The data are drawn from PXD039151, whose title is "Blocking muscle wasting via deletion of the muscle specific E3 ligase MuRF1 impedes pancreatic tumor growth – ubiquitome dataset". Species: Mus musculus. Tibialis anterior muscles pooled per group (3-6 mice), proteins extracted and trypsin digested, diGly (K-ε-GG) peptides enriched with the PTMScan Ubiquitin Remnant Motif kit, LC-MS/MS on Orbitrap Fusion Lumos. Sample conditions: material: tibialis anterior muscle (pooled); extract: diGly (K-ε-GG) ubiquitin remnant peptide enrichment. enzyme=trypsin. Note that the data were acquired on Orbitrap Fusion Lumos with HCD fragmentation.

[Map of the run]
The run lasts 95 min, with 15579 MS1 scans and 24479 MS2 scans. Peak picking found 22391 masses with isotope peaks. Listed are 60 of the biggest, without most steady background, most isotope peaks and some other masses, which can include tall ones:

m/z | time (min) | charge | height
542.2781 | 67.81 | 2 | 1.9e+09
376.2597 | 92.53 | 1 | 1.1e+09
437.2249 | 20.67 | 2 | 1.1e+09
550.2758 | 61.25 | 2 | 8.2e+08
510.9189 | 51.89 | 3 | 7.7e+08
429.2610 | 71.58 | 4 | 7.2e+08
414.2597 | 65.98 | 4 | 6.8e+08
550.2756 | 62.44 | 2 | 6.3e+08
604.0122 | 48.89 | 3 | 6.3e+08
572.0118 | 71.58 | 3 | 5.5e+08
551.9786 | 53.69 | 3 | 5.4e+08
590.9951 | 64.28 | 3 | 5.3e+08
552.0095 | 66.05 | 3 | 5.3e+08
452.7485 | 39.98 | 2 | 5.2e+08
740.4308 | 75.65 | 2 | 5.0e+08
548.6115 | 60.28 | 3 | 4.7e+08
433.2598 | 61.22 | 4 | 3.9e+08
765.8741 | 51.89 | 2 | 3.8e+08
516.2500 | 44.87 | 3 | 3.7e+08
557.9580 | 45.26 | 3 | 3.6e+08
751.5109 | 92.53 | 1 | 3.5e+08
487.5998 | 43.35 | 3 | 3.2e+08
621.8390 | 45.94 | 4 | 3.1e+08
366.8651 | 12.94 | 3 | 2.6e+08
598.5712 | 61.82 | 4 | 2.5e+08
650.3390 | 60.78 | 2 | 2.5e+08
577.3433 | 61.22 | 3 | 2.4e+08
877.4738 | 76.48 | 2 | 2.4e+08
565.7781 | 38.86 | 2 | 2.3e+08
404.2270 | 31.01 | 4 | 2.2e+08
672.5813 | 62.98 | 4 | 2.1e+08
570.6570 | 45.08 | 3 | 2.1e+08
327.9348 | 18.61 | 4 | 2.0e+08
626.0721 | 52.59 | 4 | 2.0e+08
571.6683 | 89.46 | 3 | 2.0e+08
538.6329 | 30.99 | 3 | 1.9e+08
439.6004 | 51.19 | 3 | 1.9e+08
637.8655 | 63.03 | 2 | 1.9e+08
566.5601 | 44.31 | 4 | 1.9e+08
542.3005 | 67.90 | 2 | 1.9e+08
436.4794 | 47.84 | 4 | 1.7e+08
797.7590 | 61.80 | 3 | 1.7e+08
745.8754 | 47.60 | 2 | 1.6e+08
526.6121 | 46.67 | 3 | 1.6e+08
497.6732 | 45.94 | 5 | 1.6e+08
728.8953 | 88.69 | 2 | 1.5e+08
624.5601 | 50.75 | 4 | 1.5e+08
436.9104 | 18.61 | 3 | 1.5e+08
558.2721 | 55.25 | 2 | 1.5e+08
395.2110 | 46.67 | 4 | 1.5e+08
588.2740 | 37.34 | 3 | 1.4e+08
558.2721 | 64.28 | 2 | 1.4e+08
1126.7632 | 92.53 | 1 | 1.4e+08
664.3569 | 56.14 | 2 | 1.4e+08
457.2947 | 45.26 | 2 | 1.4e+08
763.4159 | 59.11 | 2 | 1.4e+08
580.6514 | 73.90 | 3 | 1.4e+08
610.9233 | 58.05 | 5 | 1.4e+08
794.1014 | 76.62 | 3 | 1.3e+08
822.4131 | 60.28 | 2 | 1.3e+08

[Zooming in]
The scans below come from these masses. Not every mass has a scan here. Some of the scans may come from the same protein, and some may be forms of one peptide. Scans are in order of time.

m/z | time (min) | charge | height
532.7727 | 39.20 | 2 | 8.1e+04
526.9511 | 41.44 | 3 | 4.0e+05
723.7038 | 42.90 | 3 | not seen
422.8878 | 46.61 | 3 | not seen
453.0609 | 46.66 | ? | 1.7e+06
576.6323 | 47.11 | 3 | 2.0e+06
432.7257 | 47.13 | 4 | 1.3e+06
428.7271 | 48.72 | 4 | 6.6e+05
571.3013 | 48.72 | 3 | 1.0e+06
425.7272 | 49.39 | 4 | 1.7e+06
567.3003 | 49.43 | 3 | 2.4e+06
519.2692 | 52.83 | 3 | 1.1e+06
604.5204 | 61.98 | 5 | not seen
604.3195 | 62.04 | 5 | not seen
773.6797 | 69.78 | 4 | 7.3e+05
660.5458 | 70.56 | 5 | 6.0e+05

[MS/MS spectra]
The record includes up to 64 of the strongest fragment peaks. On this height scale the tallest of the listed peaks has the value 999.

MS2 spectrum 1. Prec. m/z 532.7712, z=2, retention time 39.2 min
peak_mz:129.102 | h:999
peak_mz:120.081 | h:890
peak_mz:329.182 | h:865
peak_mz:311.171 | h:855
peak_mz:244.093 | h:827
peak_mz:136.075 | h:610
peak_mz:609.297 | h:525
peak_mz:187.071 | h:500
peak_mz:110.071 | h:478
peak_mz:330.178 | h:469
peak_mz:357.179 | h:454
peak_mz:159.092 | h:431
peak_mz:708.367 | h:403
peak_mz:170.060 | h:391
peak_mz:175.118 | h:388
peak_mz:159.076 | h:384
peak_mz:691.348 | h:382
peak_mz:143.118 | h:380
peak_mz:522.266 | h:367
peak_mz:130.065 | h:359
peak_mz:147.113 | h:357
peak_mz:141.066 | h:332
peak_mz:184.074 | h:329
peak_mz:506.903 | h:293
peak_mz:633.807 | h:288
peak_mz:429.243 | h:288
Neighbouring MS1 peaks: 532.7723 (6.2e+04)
Proposed sequence: ADGIVSK[GG]NF
Confidence: leaning
From: Small ribosomal subunit protein eS21 (Rps21, Q9CQR2), if the peptide is right
Assigned peaks: 120.08 is F immonium, 159.08 is a2, 187.07 is b2, 244.09 is b3, 329.18 is a4, 357.18 is b4, 429.24 is int. VSK[GG], 522.27 is y3, 609.30 is y4, 691.35 is y5-NH3, 708.37 is y5

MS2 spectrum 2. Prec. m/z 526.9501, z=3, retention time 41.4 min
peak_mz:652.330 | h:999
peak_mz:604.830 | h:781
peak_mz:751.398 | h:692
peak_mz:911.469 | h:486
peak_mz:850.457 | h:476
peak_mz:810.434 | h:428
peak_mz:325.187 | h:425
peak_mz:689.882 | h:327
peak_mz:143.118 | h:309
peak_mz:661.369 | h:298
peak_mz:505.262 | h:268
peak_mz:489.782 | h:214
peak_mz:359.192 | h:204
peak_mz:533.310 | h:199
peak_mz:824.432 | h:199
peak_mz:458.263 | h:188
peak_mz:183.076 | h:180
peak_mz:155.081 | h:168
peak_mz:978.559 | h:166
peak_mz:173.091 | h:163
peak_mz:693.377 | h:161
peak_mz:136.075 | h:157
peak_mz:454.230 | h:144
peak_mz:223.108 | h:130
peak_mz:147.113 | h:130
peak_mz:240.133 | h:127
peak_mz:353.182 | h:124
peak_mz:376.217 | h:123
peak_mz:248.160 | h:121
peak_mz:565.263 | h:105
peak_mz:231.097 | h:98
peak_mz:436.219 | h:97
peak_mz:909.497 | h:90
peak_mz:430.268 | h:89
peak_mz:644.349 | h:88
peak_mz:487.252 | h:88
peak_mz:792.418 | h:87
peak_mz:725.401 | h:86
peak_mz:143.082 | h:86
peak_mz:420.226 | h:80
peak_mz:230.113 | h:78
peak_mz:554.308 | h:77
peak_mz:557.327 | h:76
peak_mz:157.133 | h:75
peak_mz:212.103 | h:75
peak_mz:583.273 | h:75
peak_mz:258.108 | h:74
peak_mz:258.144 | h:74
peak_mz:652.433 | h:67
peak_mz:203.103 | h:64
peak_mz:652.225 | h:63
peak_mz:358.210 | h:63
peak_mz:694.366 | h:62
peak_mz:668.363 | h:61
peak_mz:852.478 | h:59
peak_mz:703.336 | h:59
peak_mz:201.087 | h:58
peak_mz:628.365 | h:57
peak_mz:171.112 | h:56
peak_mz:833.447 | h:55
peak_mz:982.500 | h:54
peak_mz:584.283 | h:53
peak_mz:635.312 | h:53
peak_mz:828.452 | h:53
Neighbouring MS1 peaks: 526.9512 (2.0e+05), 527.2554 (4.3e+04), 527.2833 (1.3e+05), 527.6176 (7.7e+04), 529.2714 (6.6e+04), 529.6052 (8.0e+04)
Proposed sequence: EAGITEKVVFEQTK
Confidence: confident
From: Triosephosphate isomerase (Tpi1, P17751)
Assigned peaks: 143.12 is int. GI-CO, 147.11 is y1, 171.11 is int. GI, 173.09 is a2, 183.08 is b2-H2O, 201.09 is b2, 203.10 is int. TE-CO, 230.11 is a3, 231.10 is int. TE, 240.13 is int. EK-H2O, 248.16 is y2, 258.11 is b3, 258.14 is int. EK, 353.18 is b4-H2O, 358.21 is y3-H2O, 359.19 is y3-NH3, 376.22 is y3, 454.23 is b5-H2O, 458.26 is int. TEKV, 487.25 is y4-H2O, 489.78 is y8++, 505.26 is y4, 554.31 is y9++, 583.27 is b6-H2O, 604.83 is y10++, 652.33 is y5, 661.37 is y11++, 689.88 is y12++, 725.40 is y13++, 751.40 is y6, 810.43 is b8-H2O, 828.45 is b8, 833.45 is y7-NH3, 850.46 is y7, 909.50 is b9-H2O, 978.56 is y8

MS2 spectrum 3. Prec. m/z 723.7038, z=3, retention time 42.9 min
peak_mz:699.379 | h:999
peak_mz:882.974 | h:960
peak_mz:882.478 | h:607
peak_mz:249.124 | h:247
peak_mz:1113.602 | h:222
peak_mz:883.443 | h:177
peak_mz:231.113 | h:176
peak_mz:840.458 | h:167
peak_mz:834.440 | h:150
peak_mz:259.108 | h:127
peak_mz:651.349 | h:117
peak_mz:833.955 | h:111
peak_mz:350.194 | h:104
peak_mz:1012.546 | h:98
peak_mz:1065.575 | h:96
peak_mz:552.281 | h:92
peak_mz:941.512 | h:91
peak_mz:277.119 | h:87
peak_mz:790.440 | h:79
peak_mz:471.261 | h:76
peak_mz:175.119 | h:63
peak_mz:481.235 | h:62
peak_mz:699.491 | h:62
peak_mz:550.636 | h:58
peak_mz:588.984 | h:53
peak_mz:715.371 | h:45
Proposed sequence: EFEPPSAGAAVTAK[GG]PGQEIR
Confidence: fairly confident
From: Endoplasmic reticulum junction formation protein lunapark (Lnpk, Q7TQ95)
Assigned peaks: 175.12 is y1, 249.12 is a2, 259.11 is b2-H2O, 277.12 is b2, 350.19 is y6++, 471.26 is y7++, 699.38 is y6, 833.96 is y16++, 882.48 is y17++, 882.97 is y17++ isotope, 941.51 is y7, 1012.55 is y8, 1113.60 is y9

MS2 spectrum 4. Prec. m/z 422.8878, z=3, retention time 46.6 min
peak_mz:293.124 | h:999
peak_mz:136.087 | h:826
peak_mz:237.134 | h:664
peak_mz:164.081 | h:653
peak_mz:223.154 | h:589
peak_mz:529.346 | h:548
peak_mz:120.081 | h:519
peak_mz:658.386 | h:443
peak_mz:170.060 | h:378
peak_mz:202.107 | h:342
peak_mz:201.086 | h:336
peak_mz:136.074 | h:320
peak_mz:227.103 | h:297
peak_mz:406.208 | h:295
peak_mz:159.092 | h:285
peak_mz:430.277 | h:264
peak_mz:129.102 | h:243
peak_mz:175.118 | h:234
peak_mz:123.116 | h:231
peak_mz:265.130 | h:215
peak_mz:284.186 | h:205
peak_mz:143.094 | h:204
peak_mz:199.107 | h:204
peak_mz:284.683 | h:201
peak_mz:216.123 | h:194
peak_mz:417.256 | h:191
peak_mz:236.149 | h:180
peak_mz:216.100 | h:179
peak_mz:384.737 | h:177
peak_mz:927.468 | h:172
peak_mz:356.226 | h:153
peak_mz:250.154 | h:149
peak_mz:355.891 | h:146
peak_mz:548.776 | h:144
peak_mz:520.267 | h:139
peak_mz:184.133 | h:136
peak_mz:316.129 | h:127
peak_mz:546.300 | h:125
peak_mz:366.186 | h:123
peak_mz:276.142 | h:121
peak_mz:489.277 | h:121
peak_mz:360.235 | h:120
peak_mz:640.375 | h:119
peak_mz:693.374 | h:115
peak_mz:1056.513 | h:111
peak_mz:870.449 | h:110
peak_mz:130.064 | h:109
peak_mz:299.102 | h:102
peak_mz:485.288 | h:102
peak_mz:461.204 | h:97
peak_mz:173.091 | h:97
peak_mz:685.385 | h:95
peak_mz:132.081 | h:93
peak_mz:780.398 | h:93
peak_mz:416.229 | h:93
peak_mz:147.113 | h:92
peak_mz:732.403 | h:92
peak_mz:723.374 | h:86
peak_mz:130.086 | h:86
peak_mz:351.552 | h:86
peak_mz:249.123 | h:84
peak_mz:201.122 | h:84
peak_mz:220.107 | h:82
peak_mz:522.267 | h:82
Proposed sequence: LPEFSFEK[GG]R
Confidence: fairly confident
From: Endoplasmic reticulum junction formation protein lunapark (Lnpk, Q7TQ95)
Assigned peaks: 120.08 is F immonium, 175.12 is y1, 417.26 is y2, 546.30 is y3, 693.37 is y4, 780.40 is y5, 927.47 is y6, 1056.51 is y7

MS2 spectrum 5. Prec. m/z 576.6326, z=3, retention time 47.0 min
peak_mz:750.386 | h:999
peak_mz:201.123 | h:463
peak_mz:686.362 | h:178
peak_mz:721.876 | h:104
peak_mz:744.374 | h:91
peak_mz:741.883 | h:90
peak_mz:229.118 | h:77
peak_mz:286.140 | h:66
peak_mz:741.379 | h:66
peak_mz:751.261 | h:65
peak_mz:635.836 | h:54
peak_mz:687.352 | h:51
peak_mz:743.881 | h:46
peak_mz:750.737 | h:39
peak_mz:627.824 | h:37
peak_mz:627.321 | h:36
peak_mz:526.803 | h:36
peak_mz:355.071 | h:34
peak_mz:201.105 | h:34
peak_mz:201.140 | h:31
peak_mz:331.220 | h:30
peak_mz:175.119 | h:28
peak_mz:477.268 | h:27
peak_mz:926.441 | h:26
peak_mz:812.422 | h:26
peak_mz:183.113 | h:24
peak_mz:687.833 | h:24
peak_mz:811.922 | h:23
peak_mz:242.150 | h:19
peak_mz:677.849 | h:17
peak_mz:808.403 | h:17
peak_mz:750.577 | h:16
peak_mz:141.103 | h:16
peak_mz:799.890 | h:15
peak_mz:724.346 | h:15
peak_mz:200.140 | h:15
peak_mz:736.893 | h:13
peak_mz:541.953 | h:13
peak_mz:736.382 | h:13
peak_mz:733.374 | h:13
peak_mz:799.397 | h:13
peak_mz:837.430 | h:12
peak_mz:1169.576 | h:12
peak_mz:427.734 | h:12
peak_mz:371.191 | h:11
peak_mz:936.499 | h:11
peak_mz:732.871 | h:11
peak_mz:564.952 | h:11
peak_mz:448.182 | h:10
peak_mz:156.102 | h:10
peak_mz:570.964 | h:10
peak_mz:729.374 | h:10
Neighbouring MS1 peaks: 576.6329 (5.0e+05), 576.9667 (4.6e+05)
Proposed sequence: DLGATW[Dioxidation]VVLGHSERR
Confidence: fairly confident
From: Triosephosphate isomerase (Tpi1, P17751)
Assigned peaks: 175.12 is y1, 201.12 is a2, 229.12 is b2, 242.15 is int. LGA, 286.14 is b3, 331.22 is y2, 371.19 is y6++, 427.73 is y7++, 448.18 is int. GATW[Dioxidation], 477.27 is y8++, 526.80 is y9++, 570.96 is p-NH3+++, 627.32 is y10-NH3++, 627.82 is y10-NH3++ isotope, 635.84 is y10++, 677.85 is y11-NH3++, 686.36 is y11++, 721.88 is y12++, 724.35 is y6-NH3, 741.38 is y6, 741.88 is y13-NH3++, 750.39 is y13++, 837.43 is y7-NH3, 936.50 is y8-NH3

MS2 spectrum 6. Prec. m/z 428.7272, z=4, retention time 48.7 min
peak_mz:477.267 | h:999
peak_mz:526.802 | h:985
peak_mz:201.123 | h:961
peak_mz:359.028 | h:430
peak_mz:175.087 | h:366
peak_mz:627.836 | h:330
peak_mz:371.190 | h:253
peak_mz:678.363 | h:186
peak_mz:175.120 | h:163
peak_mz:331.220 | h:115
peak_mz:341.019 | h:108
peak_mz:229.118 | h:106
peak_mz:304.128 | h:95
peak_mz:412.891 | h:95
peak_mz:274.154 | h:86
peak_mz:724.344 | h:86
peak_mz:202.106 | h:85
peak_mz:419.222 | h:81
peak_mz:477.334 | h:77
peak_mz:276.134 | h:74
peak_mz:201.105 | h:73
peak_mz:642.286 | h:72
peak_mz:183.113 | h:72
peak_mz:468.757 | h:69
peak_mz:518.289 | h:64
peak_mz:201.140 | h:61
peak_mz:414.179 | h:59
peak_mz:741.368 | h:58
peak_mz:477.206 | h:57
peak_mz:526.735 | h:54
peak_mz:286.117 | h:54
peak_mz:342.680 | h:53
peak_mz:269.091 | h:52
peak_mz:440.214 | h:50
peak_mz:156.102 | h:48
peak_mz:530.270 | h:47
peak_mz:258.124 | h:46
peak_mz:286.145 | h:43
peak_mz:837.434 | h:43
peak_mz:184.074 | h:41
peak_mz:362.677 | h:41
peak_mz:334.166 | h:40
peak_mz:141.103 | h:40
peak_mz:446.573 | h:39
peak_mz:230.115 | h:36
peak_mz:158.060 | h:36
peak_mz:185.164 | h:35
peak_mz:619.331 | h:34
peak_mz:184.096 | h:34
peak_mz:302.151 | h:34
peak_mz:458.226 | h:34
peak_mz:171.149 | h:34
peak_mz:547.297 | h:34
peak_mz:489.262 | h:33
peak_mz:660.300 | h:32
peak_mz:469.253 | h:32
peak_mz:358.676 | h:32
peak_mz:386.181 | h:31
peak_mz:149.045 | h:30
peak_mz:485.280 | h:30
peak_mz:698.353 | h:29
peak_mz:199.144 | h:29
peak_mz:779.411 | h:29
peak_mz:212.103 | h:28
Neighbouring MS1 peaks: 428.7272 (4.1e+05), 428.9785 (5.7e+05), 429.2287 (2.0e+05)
Relative to scan 5, the neutral mass is about 16.00 Da lighter. The peaks in common include scan 5's b2, b3, y1, y2, y6, y6++, y8++ and y9++. Shifted by that mass, divided by the ion's charge: scan 5's y10++ to 627.84, y11++ to 678.36.
Proposed sequence: DLGATW[Oxidation]VVLGHSERR
Confidence: fairly confident
From: Triosephosphate isomerase (Tpi1, P17751)
Assigned peaks: 171.15 is int. VV-CO, 175.12 is y1, 199.14 is int. VV, 201.12 is a2, 212.10 is int. GAT-H2O, 229.12 is b2, 230.12 is int. GAT, 274.15 is y4++, 276.13 is int. TW[Oxidation]-CO, 286.12 is int. TW[Oxidation]-H2O, 286.15 is b3, 302.15 is int. W[Oxidation]V, 304.13 is int. TW[Oxidation], 331.22 is y2, 334.17 is y5-NH3++, 342.68 is y5++, 362.68 is y6-NH3++, 371.19 is y6++, 419.22 is y7-NH3++, 440.21 is b5-H2O, 458.23 is b5, 468.76 is y8-NH3++, 477.27 is y8++, 518.29 is y9-NH3++, 526.80 is y9++, 530.27 is y4-NH3, 547.30 is y4, 619.33 is y10-NH3++, 627.84 is y10++, 642.29 is b6-H2O, 660.30 is b6, 678.36 is y11++, 724.34 is y6-NH3, 741.37 is y6, 837.43 is y7-NH3

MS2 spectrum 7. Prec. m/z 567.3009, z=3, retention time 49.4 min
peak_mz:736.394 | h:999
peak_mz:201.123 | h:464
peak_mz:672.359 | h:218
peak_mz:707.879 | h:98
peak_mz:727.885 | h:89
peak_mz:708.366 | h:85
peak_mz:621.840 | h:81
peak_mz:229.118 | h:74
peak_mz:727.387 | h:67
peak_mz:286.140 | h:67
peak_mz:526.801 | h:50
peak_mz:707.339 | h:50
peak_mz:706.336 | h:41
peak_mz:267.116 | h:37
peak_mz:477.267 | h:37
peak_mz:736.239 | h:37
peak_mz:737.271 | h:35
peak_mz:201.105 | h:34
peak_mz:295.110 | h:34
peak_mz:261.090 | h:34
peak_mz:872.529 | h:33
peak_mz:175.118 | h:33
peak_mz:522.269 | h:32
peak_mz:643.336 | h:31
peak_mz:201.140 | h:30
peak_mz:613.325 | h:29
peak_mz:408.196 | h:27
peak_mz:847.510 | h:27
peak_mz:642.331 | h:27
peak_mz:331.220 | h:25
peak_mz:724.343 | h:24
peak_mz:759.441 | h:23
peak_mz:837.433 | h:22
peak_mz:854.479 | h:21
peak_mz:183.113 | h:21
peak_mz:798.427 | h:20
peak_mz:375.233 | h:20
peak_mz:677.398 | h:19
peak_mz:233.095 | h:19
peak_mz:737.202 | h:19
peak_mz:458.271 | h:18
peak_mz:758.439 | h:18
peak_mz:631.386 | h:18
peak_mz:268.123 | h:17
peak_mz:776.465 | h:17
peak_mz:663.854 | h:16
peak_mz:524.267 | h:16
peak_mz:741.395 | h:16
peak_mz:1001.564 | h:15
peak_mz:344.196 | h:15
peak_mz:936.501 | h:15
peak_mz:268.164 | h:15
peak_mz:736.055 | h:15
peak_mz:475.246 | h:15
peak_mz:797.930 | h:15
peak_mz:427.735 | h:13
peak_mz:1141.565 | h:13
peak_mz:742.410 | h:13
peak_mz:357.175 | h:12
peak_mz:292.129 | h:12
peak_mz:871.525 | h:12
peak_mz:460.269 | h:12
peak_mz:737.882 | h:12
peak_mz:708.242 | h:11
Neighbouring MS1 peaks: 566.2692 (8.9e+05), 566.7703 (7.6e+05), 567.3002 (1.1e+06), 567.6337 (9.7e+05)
Against scan 6, the neutral mass is about 12.00 Da lighter. The peaks in common include that scan's b2, b3, y1, y2, y8++ and y9++. Shifted by that mass, divided by the ion's charge: that scan's y10++ to 621.84, y11++ to 672.36.
Proposed sequence: DLGATW[Trp->Kynurenin]VVLGHSERR
Confidence: fairly confident
From: Triosephosphate isomerase (Tpi1, P17751)
Assigned peaks: 175.12 is y1, 201.12 is a2, 229.12 is b2, 286.14 is b3, 292.13 is int. TW[Trp->Kynurenin], 331.22 is y2, 357.18 is b4, 427.74 is y7++, 460.27 is y3, 477.27 is y8++, 526.80 is y9++, 613.33 is y10-NH3++, 621.84 is y10++, 663.85 is y11-NH3++, 672.36 is y11++, 707.88 is y12++, 724.34 is y6-NH3, 727.39 is y13-H2O++, 727.89 is y13-NH3++, 736.39 is y13++, 837.43 is y7-NH3, 936.50 is y8-NH3

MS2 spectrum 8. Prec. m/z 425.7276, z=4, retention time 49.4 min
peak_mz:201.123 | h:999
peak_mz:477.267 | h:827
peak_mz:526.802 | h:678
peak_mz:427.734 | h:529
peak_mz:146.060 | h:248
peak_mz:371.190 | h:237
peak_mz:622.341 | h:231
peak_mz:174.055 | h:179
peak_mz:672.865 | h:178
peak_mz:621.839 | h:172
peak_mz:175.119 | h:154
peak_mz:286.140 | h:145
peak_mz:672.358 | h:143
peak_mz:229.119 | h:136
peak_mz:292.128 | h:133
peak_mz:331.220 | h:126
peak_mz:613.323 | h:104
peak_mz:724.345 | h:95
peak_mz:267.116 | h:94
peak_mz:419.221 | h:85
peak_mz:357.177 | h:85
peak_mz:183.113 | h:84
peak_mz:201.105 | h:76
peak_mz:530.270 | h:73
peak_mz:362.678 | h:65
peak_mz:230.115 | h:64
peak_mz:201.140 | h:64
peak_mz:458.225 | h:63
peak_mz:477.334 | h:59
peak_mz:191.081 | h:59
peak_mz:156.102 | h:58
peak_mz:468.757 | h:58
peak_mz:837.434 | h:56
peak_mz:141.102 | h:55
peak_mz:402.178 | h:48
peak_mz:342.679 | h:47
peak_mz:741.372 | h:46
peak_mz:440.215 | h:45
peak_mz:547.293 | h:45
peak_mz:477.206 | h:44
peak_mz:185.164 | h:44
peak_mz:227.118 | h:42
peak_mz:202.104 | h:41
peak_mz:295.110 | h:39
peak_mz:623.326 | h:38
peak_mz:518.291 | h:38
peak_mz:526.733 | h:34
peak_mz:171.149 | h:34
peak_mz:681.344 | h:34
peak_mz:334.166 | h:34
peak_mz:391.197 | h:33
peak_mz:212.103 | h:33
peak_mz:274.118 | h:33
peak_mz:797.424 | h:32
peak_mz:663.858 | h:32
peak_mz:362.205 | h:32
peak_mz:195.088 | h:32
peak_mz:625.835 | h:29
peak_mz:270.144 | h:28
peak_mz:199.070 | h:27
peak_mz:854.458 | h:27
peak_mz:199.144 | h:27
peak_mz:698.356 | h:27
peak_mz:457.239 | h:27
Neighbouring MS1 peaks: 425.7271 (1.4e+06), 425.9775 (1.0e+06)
Same neutral mass as scan 7, at another charge and at about the same time. Shared peaks include scan 7's b4, y1, y2, y7++, y8++, y9++, y10++ and y11++.
Proposed sequence: DLGATW[Trp->Kynurenin]VVLGHSERR
Confidence: fairly confident
From: Triosephosphate isomerase (Tpi1, P17751)
Assigned peaks: 171.15 is int. VV-CO, 175.12 is y1, 195.09 is int. GH, 199.14 is int. VV, 201.12 is a2, 212.10 is int. GAT-H2O, 229.12 is b2, 230.12 is int. GAT, 274.12 is int. TW[Trp->Kynurenin]-H2O, 286.14 is b3, 292.13 is int. TW[Trp->Kynurenin], 331.22 is y2, 334.17 is y5-NH3++, 342.68 is y5++, 357.18 is b4, 362.68 is y6-NH3++, 371.19 is y6++, 391.20 is int. TW[Trp->Kynurenin]V, 419.22 is y7-NH3++, 427.73 is y7++, 440.22 is b5-H2O, 458.23 is b5, 468.76 is y8-NH3++, 477.27 is y8++, 518.29 is y9-NH3++, 526.80 is y9++, 530.27 is y4-NH3, 547.29 is y4, 613.32 is y10-NH3++, 621.84 is y10++, 622.34 is y10++ isotope, 672.36 is y11++, 672.87 is y11++ isotope, 724.35 is y6-NH3, 741.37 is y6, 837.43 is y7-NH3, 854.46 is y7

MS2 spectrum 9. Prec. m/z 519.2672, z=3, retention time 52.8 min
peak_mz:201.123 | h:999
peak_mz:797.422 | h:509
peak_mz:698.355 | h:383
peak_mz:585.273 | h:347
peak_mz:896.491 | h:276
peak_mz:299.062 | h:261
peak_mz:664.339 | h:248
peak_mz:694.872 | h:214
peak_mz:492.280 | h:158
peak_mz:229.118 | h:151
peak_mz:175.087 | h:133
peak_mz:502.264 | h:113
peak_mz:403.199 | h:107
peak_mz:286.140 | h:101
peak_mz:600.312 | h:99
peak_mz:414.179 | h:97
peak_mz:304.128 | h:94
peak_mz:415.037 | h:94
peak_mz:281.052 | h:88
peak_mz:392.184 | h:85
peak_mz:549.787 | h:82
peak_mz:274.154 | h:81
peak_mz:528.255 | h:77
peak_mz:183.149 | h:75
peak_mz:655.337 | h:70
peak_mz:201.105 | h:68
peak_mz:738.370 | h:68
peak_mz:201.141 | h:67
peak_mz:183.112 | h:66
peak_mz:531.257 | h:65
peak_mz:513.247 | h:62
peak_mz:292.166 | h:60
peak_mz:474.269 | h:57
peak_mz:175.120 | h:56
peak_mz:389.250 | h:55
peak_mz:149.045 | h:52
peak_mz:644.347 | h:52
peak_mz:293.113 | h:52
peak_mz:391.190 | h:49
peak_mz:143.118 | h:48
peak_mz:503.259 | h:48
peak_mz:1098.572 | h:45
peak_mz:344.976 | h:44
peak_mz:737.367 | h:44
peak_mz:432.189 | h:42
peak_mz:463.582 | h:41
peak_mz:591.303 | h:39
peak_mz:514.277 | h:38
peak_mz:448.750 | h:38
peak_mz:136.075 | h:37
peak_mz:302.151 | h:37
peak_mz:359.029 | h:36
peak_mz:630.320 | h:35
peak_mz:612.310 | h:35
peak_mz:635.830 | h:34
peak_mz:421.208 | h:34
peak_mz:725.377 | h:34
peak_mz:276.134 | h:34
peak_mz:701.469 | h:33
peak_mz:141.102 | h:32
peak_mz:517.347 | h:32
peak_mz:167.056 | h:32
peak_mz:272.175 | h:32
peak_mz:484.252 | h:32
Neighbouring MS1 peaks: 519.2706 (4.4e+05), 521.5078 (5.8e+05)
Relative to scan 6, the neutral mass is about 156.10 Da lighter. Recurring here: that scan's b2, b3 and y1. Moved by the same mass, divided by the ion's charge: that scan's y4 to 391.19 (y3 here), y6 to 585.27 (y5 here), y9++ to 448.75 (y8++ here), y10++ to 549.79 (y9++ here), y11++ to 600.31 (y10++ here).
Proposed sequence: DLGATW[Oxidation]VVLGHSER
Confidence: fairly confident
From: Triosephosphate isomerase (Tpi1, P17751)
Assigned peaks: 175.12 is y1, 201.12 is a2, 229.12 is b2, 274.15 is int. W[Oxidation]V-CO, 276.13 is int. TW[Oxidation]-CO, 286.14 is b3, 302.15 is int. W[Oxidation]V, 304.13 is int. TW[Oxidation], 391.19 is y3, 403.20 is int. TW[Oxidation]V, 432.19 is int. GATW[Oxidation], 448.75 is y8++, 502.26 is int. TW[Oxidation]VV, 528.26 is y4, 549.79 is y9++, 585.27 is y5, 591.30 is y10-H2O++, 600.31 is y10++, 635.83 is y11++, 655.34 is y12-H2O++, 664.34 is y12++, 698.36 is y6, 797.42 is y7, 896.49 is y8, 1098.57 is y9

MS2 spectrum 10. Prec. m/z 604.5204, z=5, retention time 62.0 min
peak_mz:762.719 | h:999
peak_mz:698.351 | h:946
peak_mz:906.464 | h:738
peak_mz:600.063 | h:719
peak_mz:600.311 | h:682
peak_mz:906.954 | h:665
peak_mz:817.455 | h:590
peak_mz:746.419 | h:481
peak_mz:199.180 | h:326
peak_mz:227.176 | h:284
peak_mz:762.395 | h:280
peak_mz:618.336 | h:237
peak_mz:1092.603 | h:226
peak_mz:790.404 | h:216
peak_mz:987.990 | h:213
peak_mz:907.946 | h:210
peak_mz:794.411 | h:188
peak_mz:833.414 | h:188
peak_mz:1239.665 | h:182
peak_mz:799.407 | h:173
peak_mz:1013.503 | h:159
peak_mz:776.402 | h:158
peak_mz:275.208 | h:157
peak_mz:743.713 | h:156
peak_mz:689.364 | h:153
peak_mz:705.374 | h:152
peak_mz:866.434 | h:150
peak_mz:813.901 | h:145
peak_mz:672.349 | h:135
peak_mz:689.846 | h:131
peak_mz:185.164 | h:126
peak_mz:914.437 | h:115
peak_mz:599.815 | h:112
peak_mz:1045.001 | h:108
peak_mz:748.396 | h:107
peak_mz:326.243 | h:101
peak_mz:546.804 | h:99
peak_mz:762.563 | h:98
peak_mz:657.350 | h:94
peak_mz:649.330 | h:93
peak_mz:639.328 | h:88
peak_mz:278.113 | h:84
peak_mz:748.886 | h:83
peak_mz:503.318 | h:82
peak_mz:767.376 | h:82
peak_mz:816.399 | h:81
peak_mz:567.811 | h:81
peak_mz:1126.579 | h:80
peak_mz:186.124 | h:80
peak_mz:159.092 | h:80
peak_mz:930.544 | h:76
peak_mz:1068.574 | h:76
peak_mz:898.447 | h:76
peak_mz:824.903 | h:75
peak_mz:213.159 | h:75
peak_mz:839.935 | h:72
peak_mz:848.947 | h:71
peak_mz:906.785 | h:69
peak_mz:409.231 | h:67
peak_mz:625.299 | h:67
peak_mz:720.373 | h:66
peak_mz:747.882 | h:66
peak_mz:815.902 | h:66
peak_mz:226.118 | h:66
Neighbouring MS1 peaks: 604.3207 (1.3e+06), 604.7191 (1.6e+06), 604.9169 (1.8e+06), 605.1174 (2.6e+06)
Proposed sequence: ILVLVSHSQDFLNGVC[Carbamidomethyl]TNIIHMHNKK selected as M+1
Confidence: tentative
Next best: ILVLVSHSQDFLN[Deamidated]GVC[Carbamidomethyl]TNIIHMHNKK - doubtful
A deamidated peptide is hard to tell from a heavier isotope of the unmodified one.
From: ATP-binding cassette sub-family F member 2 (Abcf2, Q99LE6), if the peptide is right
Assigned peaks for the first candidate: 199.18 is a2, 227.18 is b2, 275.21 is y2, 326.24 is b3, 546.80 is b10++, 567.81 is y9++, 618.34 is y10++, 657.35 is y5, 689.85 is y11-NH3++, 698.35 is y11++, 747.88 is y12++, 776.40 is y13++, 794.41 is y6, 824.90 is y14-NH3++, 833.41 is y14++, 1092.60 is b10, 1239.67 is b11

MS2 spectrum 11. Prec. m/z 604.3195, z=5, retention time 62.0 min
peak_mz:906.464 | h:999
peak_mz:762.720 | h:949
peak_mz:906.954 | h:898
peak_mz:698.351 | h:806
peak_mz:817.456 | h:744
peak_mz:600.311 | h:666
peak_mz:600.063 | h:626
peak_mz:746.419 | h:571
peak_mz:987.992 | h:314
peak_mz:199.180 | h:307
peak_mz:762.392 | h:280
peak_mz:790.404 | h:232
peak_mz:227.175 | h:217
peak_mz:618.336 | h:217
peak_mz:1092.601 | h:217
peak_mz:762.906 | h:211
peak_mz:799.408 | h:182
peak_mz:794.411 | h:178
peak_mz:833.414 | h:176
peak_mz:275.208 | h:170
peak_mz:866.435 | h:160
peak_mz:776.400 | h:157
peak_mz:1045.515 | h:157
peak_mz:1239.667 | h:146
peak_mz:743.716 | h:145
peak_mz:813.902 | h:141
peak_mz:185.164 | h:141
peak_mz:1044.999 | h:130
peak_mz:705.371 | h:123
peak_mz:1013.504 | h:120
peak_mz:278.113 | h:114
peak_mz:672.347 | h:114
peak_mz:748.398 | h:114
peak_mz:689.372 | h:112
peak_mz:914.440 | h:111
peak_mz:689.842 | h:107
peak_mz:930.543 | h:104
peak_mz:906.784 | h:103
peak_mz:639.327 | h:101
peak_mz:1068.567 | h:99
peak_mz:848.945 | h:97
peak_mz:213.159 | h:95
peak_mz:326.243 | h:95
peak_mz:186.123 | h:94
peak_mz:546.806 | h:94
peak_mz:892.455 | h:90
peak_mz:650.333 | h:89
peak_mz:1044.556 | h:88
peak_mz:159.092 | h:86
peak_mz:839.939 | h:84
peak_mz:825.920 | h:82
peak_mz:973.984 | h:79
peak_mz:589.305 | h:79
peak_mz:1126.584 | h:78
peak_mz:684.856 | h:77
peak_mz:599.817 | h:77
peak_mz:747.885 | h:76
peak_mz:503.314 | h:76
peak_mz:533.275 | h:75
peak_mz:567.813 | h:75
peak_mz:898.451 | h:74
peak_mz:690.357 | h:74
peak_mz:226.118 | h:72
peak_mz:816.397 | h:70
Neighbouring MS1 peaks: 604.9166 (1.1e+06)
Proposed sequence: ILVLVSHSQDFLNGVC[Carbamidomethyl]TNIIHMHNKK
Confidence: fairly confident
From: ATP-binding cassette sub-family F member 2 (Abcf2, Q99LE6)
Assigned peaks: 199.18 is a2, 227.18 is b2, 275.21 is y2, 326.24 is b3, 546.81 is b10++, 567.81 is y9++, 618.34 is y10++, 689.84 is y11-NH3++, 698.35 is y11++, 747.89 is y12++, 776.40 is y13++, 794.41 is y6, 833.41 is y14++, 1092.60 is b10, 1239.67 is b11

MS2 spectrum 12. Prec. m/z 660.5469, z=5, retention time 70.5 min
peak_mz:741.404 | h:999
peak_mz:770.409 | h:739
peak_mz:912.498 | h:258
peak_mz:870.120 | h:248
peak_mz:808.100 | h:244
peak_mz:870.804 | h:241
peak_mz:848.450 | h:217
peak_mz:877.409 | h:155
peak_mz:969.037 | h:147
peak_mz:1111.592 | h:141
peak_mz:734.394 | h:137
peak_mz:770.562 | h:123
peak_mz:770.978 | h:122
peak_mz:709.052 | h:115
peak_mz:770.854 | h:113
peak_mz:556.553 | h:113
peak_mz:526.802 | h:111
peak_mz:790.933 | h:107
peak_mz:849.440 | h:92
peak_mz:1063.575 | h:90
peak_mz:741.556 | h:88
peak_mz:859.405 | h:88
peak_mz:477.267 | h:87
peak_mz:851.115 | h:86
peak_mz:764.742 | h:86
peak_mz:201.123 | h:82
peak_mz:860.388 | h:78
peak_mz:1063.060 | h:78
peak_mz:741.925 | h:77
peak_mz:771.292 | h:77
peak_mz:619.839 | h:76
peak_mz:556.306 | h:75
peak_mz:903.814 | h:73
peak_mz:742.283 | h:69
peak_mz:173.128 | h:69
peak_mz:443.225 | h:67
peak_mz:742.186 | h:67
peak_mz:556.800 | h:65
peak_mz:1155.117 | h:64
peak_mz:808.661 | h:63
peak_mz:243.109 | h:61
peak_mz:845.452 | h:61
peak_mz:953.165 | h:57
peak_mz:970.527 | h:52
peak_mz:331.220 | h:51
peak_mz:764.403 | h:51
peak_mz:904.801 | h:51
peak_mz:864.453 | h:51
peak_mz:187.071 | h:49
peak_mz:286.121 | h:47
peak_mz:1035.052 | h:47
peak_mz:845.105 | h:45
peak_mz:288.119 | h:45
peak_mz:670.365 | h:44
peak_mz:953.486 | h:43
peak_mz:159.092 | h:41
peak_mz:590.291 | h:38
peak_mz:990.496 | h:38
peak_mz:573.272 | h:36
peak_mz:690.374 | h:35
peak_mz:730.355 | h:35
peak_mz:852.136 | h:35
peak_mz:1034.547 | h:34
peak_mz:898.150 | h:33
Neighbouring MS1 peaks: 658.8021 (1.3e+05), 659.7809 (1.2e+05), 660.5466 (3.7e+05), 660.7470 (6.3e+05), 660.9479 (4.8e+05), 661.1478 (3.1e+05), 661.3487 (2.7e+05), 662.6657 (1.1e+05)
Compared with scan 5, the neutral mass is about 1570.82 Da heavier. Recurring here: scan 5's y2, y8++ and y9++.
Proposed sequence: VTNGAFTGEISPGMIKDLGATWVVLGHSERR
Confidence: confident
From: Triosephosphate isomerase (Tpi1, P17751)
Assigned peaks: 159.09 is W immonium, 173.13 is a2, 187.07 is int. GE, 201.12 is b2, 243.11 is int. NGA, 286.12 is int. PGM, 288.12 is int. TGE, 331.22 is y2, 443.23 is b5, 477.27 is y8++, 526.80 is y9++, 573.27 is b6-NH3, 590.29 is b6, 619.84 is y10++, 670.37 is y11++, 709.05 is y19+++, 730.36 is b8-H2O, 734.39 is y13++, 741.40 is y20+++, 770.41 is y21+++, 790.93 is y14++, 808.10 is y22+++, 848.45 is y15++, 851.12 is y23+++, 859.41 is b9-H2O, 860.39 is b9-NH3, 870.12 is y24+++, 877.41 is b9, 903.81 is y25+++, 912.50 is y16++, 969.04 is y17++, 990.50 is b10, 1034.55 is y18++, 1035.05 is y18++ isotope, 1063.06 is y19++, 1111.59 is y20++, 1155.12 is y21++

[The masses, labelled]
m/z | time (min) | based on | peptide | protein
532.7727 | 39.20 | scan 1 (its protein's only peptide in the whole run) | ADGIVSK[GG]NF (uncertain) | Rps21, if the peptide is right (rests on one peptide)
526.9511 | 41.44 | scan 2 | EAGITEKVVFEQTK | Tpi1
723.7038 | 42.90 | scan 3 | EFEPPSAGAAVTAK[GG]PGQEIR | Lnpk
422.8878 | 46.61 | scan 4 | LPEFSFEK[GG]R | Lnpk
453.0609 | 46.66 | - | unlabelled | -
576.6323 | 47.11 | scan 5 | DLGATW[Dioxidation]VVLGHSERR | Tpi1
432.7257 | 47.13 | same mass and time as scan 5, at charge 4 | DLGATW[Dioxidation]VVLGHSERR | Tpi1
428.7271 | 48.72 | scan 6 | DLGATW[Oxidation]VVLGHSERR | Tpi1
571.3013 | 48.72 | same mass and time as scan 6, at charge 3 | DLGATW[Oxidation]VVLGHSERR | Tpi1
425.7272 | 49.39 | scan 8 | DLGATW[Trp->Kynurenin]VVLGHSERR | Tpi1
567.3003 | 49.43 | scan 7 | DLGATW[Trp->Kynurenin]VVLGHSERR | Tpi1
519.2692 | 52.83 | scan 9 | DLGATW[Oxidation]VVLGHSER | Tpi1
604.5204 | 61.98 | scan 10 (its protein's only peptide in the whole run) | ILVLVSHSQDFLNGVC[Carbamidomethyl]TNIIHMHNKK selected as M+1 (uncertain) | Abcf2, if the peptide is right (rests on one peptide)
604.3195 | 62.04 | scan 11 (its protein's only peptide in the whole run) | ILVLVSHSQDFLNGVC[Carbamidomethyl]TNIIHMHNKK | Abcf2 (rests on one peptide)
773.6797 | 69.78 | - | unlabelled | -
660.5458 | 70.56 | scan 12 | VTNGAFTGEISPGMIKDLGATWVVLGHSERR | Tpi1

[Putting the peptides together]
- Scans 2, 5, 6, 7, 8, 9 and 12: 4 peptides of Triosephosphate isomerase (Tpi1, P17751). These scans cover residues 70-100 and 136-149 of its 249 residues.
- Scans 3 and 4: 2 peptides of Endoplasmic reticulum junction formation protein lunapark (Lnpk, Q7TQ95). These scans cover residues 148-167 and 312-320 of its 425 residues.